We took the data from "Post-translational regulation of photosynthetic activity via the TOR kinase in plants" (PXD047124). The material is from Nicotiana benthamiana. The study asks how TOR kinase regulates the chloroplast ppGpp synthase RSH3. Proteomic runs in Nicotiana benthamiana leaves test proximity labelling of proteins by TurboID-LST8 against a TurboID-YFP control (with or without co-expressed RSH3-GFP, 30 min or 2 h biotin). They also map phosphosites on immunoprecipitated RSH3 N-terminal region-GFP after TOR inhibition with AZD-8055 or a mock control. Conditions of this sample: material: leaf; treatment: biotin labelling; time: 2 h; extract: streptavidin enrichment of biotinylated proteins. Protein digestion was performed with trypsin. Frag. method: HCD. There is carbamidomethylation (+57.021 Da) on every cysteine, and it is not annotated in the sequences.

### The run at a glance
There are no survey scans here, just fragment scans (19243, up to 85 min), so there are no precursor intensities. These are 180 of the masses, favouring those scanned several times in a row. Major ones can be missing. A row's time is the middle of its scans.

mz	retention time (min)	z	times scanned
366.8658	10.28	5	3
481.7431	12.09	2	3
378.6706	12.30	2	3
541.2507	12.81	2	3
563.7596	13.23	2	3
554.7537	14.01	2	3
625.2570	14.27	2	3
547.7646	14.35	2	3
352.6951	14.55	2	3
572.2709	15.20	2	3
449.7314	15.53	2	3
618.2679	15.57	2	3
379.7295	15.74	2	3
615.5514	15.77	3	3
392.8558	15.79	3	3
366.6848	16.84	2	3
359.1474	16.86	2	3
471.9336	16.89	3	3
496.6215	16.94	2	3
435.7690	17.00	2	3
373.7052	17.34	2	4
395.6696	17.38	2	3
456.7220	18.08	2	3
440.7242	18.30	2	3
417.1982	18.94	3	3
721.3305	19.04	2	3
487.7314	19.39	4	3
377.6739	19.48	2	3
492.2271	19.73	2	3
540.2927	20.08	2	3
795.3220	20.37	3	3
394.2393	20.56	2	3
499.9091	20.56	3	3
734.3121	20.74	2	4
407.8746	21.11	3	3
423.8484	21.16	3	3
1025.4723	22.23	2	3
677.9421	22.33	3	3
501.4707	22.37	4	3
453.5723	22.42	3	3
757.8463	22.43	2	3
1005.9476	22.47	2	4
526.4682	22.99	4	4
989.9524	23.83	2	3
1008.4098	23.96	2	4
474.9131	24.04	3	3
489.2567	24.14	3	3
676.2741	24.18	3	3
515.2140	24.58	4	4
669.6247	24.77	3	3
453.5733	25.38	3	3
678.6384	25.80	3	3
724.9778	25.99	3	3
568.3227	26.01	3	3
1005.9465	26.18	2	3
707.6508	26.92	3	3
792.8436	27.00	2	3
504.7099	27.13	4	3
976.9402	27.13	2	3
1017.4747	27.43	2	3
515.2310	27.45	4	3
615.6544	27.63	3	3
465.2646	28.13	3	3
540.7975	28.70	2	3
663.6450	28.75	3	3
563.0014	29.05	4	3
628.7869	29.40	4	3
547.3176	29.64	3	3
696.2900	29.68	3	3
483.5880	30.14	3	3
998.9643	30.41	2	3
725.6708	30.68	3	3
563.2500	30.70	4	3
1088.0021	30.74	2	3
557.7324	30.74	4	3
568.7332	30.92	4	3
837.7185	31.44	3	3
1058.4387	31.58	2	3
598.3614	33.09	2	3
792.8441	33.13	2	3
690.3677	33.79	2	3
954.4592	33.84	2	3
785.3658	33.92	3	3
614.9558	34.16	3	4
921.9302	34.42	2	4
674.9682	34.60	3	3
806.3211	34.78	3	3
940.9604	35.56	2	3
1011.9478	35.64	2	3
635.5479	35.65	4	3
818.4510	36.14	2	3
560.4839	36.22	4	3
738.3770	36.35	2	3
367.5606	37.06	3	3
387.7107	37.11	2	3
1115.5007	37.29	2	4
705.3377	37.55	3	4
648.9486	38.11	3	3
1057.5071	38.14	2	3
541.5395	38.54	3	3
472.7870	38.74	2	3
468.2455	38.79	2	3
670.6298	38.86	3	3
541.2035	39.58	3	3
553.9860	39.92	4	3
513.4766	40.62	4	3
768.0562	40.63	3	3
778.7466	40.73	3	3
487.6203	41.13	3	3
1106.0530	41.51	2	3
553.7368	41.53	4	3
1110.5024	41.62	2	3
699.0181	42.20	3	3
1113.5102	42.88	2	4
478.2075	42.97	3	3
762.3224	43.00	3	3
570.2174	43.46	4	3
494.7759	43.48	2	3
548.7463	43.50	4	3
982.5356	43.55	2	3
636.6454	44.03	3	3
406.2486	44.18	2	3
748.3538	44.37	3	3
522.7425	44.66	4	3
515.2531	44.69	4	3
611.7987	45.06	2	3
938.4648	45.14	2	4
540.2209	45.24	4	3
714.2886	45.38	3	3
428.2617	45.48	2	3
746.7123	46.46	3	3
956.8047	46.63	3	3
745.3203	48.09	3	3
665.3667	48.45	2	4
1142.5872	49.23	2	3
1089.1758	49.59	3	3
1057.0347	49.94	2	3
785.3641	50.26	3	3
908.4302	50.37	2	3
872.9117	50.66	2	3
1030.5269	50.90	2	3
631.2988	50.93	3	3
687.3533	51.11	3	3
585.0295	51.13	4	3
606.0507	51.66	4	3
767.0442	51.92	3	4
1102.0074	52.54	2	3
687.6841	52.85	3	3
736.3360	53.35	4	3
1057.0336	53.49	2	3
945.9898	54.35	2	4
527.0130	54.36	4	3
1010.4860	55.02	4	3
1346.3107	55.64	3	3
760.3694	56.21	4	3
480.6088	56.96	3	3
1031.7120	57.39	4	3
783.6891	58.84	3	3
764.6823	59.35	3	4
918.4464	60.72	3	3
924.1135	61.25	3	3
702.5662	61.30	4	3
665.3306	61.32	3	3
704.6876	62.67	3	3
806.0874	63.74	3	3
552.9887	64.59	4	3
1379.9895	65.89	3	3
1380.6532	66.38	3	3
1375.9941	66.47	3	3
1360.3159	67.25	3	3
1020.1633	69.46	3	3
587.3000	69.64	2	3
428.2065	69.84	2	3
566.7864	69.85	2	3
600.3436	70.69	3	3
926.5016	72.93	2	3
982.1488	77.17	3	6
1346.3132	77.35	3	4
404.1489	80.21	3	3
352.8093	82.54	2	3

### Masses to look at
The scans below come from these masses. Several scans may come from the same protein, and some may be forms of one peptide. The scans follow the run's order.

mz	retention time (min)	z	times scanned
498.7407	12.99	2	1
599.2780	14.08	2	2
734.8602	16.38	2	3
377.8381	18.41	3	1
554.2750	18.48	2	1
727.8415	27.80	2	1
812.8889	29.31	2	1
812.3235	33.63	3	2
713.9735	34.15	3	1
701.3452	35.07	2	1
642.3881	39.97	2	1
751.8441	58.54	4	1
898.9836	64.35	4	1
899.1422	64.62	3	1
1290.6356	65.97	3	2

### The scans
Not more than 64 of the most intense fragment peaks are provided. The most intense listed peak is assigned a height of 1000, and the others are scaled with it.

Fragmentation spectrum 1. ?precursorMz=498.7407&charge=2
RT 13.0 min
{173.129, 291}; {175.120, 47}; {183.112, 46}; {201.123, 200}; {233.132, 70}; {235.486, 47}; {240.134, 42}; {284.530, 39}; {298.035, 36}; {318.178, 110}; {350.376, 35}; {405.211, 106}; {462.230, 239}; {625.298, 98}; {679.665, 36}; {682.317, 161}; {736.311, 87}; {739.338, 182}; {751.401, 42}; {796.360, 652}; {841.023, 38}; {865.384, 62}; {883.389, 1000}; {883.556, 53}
Fragment ions:
- 318.178: y4
- 405.211: y5 +S
- 462.230: y6 +G
- 625.298: y7 +Y
- 682.317: y8 +G
- 739.338: y9 +G
- 796.360: y10 +G
- 883.389: y11 +S
- 201.123: b2 +IS
- 865.384: y11-H2O
- 183.112: b2-H2O
- 240.134: b3-H2O
- 173.129: a2
Sequence: ISGGGYGSGGGK (confidence 99%)

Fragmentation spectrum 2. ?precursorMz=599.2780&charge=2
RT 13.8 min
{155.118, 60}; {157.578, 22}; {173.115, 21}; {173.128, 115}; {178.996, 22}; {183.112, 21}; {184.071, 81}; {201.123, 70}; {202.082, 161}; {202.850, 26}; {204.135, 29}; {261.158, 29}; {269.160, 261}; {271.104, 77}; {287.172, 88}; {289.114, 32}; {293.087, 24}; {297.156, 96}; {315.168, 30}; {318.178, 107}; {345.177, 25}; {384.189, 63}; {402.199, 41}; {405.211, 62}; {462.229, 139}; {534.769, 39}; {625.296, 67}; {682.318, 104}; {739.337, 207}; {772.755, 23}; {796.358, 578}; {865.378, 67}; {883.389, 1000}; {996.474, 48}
Against scan 1, this peptide measures about 201.07 Da heavier. The peaks in common include that scan's y4, y5, y6, y7, y8, y9, y10 and y11. Shifted by that mass: that scan's b2 to 402.199 (b5 here).
Fragment ions:
- 204.135: y2 +GK
- 261.158: y3 +G
- 318.178: y4 +G
- 405.211: y5 +S
- 462.229: y6 +G
- 625.296: y7 +Y
- 682.318: y8 +G
- 739.337: y9 +G
- 796.358: y10 +G
- 883.389: y11 +S
- 996.474: y12 +I
- 202.082: b3 +GGS
- 315.168: b4 +I
- 402.199: b5 +S
- 865.378: y11-H2O
- 184.071: b3-H2O
- 297.156: b4-H2O
- 384.189: b5-H2O
- 287.172: a4
- 173.128: SI-CO internal
- 183.112: SI-H2O internal
- 201.123: SI internal
- 345.177: GSIS internal
Sequence: GGSISGGGYGSGGGK (confidence 99%)

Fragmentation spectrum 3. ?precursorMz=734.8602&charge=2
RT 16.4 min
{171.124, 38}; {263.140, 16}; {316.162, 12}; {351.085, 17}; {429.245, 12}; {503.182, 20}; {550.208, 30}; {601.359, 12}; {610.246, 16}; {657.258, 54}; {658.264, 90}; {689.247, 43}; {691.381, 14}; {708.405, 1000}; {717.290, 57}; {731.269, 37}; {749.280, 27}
Fragment ions: nothing assigned
Sequence: unassigned

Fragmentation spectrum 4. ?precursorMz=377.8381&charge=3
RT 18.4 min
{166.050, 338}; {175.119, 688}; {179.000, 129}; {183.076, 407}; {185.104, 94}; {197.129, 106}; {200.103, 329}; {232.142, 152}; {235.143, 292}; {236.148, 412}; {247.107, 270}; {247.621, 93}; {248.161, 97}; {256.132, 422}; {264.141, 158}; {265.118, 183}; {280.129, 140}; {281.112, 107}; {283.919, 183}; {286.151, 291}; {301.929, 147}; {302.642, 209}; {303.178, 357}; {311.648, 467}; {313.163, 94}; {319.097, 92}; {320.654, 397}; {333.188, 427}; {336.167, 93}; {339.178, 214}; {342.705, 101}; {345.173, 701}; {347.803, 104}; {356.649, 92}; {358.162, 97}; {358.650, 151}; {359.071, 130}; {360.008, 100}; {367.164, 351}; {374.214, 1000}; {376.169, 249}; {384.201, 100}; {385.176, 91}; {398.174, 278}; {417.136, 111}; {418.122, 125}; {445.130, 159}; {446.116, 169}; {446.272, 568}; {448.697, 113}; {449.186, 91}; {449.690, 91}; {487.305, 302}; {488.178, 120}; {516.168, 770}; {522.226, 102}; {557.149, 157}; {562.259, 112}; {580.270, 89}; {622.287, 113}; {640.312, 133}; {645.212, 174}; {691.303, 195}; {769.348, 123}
Fragment ions:
- 175.119: y1 +R
- 303.178: y2 +Q
- 374.214: y3 +A
- 487.305: y4 +I
- 640.312: y5 +E[+23.9581]
- 320.654: y5 2+
- 769.348: y6 +E
- 385.176: y6 2+
- 200.103: b2 +AQ
- 645.212: b5 +YEE[+23.9581]
- 286.151: y2-NH3
- 622.287: y5-H2O
- 311.648: y5-H2O 2+
- 376.169: y6-H2O 2+
- 522.226: y8-NH3 2+
- 183.076: b2-NH3
- 446.116: YEE[+23.9581] internal
Sequence: AQYEEIAQR with an aluminium ion in place of three protons (+23.958 Da); the site is not settled (confidence 90%)

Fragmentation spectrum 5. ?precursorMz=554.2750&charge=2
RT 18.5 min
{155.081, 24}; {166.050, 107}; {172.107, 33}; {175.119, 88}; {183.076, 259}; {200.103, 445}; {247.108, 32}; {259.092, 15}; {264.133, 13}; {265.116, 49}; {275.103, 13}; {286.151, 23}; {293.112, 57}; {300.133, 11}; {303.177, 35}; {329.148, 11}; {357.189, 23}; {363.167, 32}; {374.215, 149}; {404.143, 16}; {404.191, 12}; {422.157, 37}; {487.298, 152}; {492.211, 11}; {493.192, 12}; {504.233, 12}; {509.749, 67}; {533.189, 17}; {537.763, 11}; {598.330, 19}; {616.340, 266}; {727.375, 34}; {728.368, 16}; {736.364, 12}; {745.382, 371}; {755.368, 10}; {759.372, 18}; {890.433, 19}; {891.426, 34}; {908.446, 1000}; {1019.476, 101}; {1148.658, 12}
Against scan 4, this peptide measures about 23.96 Da lighter. Shared peaks include that scan's b2, y1, y2, y3 and y4. Moved by the same mass: that scan's y5 to 616.340, y6 to 745.382.
Fragment ions:
- 175.119: y1 +R
- 303.177: y2 +Q
- 374.215: y3 +A
- 487.298: y4 +I
- 616.340: y5 +E
- 745.382: y6 +E
- 908.446: y7 +Y
- 200.103: b2 +AQ
- 363.167: b3 +Y
- 492.211: b4 +E
- 286.151: y2-NH3
- 357.189: y3-NH3
- 598.330: y5-H2O
- 727.375: y6-H2O
- 890.433: y7-H2O
- 891.426: y7-NH3
- 1019.476: y8-NH3
- 509.749: y8-H2O 2+
- 183.076: b2-NH3
- 172.107: a2
- 259.092: EE internal
- 265.116: YE-CO internal
- 275.103: YE-H2O internal
- 293.112: YE internal
- 404.143: YEE-H2O internal
- 422.157: YEE internal
Sequence: AQYEEIAQR (confidence 99%)

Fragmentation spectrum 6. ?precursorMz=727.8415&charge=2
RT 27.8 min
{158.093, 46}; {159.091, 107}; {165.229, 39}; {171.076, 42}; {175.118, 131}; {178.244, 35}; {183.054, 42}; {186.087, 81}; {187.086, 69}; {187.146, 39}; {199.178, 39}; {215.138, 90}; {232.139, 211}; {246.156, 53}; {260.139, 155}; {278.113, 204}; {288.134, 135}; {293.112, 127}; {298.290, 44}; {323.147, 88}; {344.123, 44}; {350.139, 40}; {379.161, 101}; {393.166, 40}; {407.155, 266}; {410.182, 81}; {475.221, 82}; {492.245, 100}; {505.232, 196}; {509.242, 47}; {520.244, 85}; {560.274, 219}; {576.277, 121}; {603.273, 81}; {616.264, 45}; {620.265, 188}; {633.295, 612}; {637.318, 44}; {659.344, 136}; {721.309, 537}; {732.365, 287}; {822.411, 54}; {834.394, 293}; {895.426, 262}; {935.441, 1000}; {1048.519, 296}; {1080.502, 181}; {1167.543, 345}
Fragment ions:
- 175.118: y1 +R
- 232.139: y2 +G
- 505.232: y5 +ASD
- 620.265: y6 +D
- 721.309: y7 +T
- 834.394: y8 +I
- 935.441: y9 +T
- 1048.519: y10 +I
- 278.113: b3 +GGY
- 407.155: b4 +E
- 520.244: b5 +I
- 158.093: y1-NH3
- 603.273: b6-H2O
- 379.161: a4
- 492.245: a5
- 187.146: IT-CO internal
- 215.138: IT internal
- 293.112: YE internal
Sequence: GGYEITITDASDGR (confidence 99%)

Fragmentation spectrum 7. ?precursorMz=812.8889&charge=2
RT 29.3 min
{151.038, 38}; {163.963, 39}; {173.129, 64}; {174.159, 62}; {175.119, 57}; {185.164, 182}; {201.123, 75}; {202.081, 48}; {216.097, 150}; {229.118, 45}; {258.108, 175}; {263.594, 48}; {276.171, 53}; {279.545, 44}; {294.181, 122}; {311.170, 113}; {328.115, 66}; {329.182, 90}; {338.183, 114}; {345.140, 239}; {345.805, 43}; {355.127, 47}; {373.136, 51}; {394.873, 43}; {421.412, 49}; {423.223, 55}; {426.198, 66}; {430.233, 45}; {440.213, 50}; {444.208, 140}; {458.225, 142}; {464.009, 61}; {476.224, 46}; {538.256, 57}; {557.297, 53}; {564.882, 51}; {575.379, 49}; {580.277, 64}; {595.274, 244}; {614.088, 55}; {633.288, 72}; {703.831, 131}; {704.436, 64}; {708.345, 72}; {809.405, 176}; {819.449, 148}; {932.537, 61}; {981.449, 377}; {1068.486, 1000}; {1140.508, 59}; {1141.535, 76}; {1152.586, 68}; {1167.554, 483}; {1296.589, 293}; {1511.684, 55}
Fragment ions:
- 294.181: y2 +FK
- 423.223: y3 +E
- 538.256: y4 +D
- 595.274: y5 +G
- 809.405: y7 +TL
- 981.449: y9 +GD
- 1068.486: y10 +S
- 1167.554: y11 +V
- 1296.589: y12 +E
- 1511.684: y14 +SQ
- 201.123: b2 +IS
- 329.182: b3 +Q
- 458.225: b4 +E
- 557.297: b5 +V
- 276.171: y2-H2O
- 703.831: y13-H2O 2+
- 311.170: b3-H2O
- 440.213: b4-H2O
- 173.129: a2
- 430.233: a4
- 216.097: SQ internal
- 229.118: EV internal
- 258.108: QE internal
- 345.140: SQE internal
- 444.208: SQEV internal
Sequence: ISQEVSGDTLGDEFK (confidence 75%)

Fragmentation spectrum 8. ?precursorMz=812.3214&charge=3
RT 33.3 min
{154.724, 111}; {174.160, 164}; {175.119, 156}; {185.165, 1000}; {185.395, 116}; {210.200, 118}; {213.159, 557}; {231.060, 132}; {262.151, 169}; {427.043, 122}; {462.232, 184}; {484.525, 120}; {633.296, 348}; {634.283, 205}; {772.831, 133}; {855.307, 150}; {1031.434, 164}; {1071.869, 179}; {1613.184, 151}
Fragment ions: nothing assigned
Sequence: unknown

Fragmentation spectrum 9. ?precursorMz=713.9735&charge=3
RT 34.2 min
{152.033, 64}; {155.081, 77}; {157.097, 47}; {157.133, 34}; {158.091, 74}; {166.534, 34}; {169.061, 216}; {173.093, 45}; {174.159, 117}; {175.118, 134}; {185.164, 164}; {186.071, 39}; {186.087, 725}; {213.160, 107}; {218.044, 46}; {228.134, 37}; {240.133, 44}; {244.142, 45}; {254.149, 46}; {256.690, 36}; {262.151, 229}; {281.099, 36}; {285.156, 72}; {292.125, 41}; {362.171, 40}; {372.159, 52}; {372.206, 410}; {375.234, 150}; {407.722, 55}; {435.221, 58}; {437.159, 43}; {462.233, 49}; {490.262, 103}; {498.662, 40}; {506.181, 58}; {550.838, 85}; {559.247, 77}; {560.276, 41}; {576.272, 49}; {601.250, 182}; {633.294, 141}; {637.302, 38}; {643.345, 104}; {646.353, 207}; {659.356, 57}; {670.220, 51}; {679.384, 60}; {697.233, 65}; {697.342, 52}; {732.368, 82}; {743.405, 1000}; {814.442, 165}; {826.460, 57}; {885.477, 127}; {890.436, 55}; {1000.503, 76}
Fragment ions: nothing assigned
Sequence: no confident match

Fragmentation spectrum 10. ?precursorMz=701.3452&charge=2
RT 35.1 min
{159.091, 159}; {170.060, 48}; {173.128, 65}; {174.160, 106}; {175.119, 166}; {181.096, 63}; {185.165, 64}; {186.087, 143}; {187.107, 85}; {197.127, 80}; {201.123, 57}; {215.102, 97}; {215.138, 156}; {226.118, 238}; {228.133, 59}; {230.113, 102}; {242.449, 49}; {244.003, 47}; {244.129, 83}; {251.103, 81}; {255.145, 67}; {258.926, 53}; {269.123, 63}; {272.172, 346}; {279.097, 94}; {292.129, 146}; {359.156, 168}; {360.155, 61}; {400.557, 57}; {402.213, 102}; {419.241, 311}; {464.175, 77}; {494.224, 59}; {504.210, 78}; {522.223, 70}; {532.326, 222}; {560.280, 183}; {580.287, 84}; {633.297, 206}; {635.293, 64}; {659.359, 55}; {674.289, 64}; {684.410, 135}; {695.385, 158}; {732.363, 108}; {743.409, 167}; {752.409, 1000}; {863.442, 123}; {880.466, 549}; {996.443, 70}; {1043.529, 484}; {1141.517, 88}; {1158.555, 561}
Fragment ions:
- 175.119: y1 +R
- 272.172: y2 +P
- 419.241: y3 +F
- 532.326: y4 +I
- 695.385: y5 +Y
- 752.409: y6 +G
- 880.466: y7 +Q
- 1043.529: y8 +Y
- 1158.555: y9 +D
- 244.129: b3 +GSV
- 359.156: b4 +D
- 522.223: b5 +Y
- 255.145: y2-NH3
- 402.213: y3-NH3
- 863.442: y7-NH3
- 226.118: b3-H2O
- 504.210: b5-H2O
- 494.224: a5
- 186.087: QG internal
- 187.107: SV internal
- 215.102: VD internal
- 251.103: DY-CO internal
- 279.097: DY internal
- 292.129: YQ internal
- 464.175: DYQG internal
Sequence: GSVDYQGYIFPR (confidence 99%)

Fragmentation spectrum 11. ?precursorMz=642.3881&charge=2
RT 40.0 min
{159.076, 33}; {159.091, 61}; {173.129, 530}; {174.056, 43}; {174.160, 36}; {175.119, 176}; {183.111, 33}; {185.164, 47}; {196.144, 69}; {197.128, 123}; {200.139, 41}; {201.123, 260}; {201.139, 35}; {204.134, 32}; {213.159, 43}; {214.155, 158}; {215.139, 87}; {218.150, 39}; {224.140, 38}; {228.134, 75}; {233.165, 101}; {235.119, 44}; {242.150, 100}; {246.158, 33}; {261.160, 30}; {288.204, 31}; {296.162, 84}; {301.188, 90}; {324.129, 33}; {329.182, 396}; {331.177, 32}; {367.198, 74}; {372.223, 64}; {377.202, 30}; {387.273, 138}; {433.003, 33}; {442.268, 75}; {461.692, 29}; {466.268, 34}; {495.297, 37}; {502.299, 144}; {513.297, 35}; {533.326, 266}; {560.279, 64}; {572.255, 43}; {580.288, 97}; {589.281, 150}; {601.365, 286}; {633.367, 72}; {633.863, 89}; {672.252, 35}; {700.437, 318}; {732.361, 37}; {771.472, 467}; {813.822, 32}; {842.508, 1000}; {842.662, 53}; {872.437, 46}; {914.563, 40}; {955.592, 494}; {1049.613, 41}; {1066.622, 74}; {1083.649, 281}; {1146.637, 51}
Fragment ions:
- 218.150: y2 +AK
- 700.437: y7
- 771.472: y8 +A
- 842.508: y9 +A
- 955.592: y10 +L
- 1083.649: y11 +Q
- 201.123: b2 +SL
- 329.182: b3 +Q
- 442.268: b4 +L
- 513.297: b5 +A
- 1066.622: b11
- 200.139: y2-H2O
- 183.111: b2-H2O
- 495.297: b5-H2O
- 173.129: a2
- 301.188: a3
- 185.164: VL-CO internal
- 213.159: VL internal
- 214.155: LQ-CO internal
- 242.150: LQ internal
Sequence: SLQLAAAVLAQAK (confidence 95%)

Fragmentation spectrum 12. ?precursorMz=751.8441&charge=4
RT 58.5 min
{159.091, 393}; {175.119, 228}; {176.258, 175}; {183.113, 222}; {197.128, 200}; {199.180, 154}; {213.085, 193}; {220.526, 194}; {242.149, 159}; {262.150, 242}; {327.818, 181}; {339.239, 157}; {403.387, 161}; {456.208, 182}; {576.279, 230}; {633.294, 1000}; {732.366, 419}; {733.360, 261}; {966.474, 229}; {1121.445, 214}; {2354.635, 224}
Fragment ions: nothing assigned
Sequence: unknown

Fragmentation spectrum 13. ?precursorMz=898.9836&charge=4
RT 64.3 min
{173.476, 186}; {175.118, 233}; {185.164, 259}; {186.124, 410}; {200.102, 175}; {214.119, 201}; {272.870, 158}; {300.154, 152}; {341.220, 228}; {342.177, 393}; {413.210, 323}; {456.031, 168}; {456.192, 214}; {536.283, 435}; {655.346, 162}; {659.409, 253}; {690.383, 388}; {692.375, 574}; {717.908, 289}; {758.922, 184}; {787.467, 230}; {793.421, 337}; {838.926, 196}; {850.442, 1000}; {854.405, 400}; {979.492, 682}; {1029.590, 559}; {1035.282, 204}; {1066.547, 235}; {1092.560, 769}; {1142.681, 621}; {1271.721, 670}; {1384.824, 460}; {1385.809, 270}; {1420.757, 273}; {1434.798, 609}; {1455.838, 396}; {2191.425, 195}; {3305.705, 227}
Fragment ions:
- 175.118: y1 +R
- 536.283: y4 +FVD
- 692.375: y6 +GV
- 793.421: y7 +T
- 850.442: y8 +G
- 979.492: y9 +E
- 1092.560: y10 +I
- 341.220: b3 +VIQ
- 1434.798: b13
- 717.908: b13 2+
- 185.164: a2
- 300.154: IEG internal
- 456.192: PWGD internal
Sequence: VIQVVSDRNPVNLPWGDLGIDLVIEGTGVFVDR selected as M+1 (confidence 90%)

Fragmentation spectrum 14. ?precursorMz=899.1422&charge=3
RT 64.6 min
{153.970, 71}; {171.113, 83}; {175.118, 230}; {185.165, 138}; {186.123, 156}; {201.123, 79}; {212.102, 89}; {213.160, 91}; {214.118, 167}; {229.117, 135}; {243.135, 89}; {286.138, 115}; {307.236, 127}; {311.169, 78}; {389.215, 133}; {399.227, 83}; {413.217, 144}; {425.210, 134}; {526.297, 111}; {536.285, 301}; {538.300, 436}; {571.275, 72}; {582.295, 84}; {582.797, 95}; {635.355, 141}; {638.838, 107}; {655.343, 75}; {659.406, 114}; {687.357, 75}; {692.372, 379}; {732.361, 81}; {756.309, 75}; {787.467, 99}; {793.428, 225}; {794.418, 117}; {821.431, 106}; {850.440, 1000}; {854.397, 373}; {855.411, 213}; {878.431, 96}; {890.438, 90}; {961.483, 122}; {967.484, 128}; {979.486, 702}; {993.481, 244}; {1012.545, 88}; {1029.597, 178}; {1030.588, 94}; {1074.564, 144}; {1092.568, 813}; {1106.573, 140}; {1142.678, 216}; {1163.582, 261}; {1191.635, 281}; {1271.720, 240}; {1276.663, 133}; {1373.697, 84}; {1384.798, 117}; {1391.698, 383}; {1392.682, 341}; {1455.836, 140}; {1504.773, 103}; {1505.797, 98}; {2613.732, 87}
Fragment ions:
- 175.118: y1 +R
- 389.215: y3 +VD
- 536.285: y4 +F
- 692.372: y6 +GV
- 793.428: y7 +T
- 850.440: y8 +G
- 979.486: y9 +E
- 1092.568: y10 +I
- 1191.635: y11 +V
- 212.102: b2 +NP
- 311.169: b3 +V
- 425.210: b4 +N
- 538.300: b5 +L
- 635.355: b6 +P
- 821.431: b7 +W
- 993.481: b9 +GD
- 1106.573: b10 +L
- 1163.582: b11 +G
- 1276.663: b12 +I
- 1391.698: b13 +D
- 1504.773: b14 +L
- 961.483: y9-H2O
- 1074.564: y10-H2O
- 1373.697: b13-H2O
- 171.113: LG internal
- 185.165: LV-CO internal
- 186.123: VN-CO internal
- 201.123: DL-CO internal
- 213.160: LV internal
- 214.118: VN internal
- 229.117: DL internal
- 243.135: IE internal
- 286.138: GDL internal
- 399.227: DLGI internal
Sequence: NPVNLPWGDLGIDLVIEGTGVFVDR (confidence 95%)

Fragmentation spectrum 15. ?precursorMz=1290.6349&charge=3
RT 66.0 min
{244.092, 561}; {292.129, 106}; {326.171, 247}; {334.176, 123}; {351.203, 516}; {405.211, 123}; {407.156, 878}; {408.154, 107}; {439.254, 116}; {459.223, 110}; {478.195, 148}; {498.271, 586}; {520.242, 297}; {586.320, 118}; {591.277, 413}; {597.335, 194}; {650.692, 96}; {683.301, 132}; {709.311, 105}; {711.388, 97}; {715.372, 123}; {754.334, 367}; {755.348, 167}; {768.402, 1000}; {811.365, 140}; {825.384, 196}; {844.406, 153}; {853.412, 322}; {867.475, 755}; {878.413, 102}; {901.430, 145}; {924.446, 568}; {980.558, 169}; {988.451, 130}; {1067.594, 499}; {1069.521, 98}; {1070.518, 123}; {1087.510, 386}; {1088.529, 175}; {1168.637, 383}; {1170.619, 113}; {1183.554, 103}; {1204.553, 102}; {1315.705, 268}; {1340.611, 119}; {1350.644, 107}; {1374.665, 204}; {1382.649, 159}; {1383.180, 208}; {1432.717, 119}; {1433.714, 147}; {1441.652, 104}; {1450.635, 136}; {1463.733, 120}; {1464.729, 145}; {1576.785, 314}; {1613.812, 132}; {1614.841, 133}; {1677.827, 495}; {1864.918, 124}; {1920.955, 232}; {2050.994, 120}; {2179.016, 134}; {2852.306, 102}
Fragment ions: nothing assigned
Sequence: no reliable match

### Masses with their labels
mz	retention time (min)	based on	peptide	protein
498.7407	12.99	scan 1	ISGGGYGSGGGK	KRT2 of Homo sapiens (or a close relative), a contaminant
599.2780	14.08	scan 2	GGSISGGGYGSGGGK	KRT2 of Homo sapiens (or a close relative), a contaminant
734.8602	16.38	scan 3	unknown	-
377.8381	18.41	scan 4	AQYEEIAQR and an aluminium ion in place of three protons (+23.958 Da), position not fixed by the fragments	KRT2 of Homo sapiens (or a close relative), a contaminant
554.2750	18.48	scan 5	AQYEEIAQR	KRT2 of Homo sapiens (or a close relative), a contaminant
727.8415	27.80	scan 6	GGYEITITDASDGR	petA
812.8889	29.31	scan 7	ISQEVSGDTLGDEFK (uncertain)	-
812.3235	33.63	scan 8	unknown	-
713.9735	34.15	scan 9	unknown	-
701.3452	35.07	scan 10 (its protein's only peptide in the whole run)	GSVDYQGYIFPR	Poly(U)-specific endoribonuclease-B (A0A1U7WBC2) (rests on one peptide)
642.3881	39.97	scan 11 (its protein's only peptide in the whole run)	SLQLAAAVLAQAK	K(+) efflux antiporter 2, chloroplastic-like (A0A1U7VP63) (rests on one peptide)
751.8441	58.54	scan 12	unknown	-
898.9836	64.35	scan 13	VIQVVSDRNPVNLPWGDLGIDLVIEGTGVFVDR selected as M+1	GAPA
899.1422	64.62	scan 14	NPVNLPWGDLGIDLVIEGTGVFVDR	GAPA
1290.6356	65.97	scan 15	unknown	-

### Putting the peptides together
- Scans 1, 2, 4 and 5: 3 peptides of Keratin, type II cytoskeletal 2 epidermal (KRT2, P35908, Homo sapiens), a common contaminant. These scans cover residues 354-362 and 581-595 of its 639 residues.
- Scans 13 and 14: 2 peptides of Glyceraldehyde-3-phosphate dehydrogenase A, chloroplastic (GAPA, P09043, Nicotiana tabacum). These scans cover residues 129-161 of its 392 residues.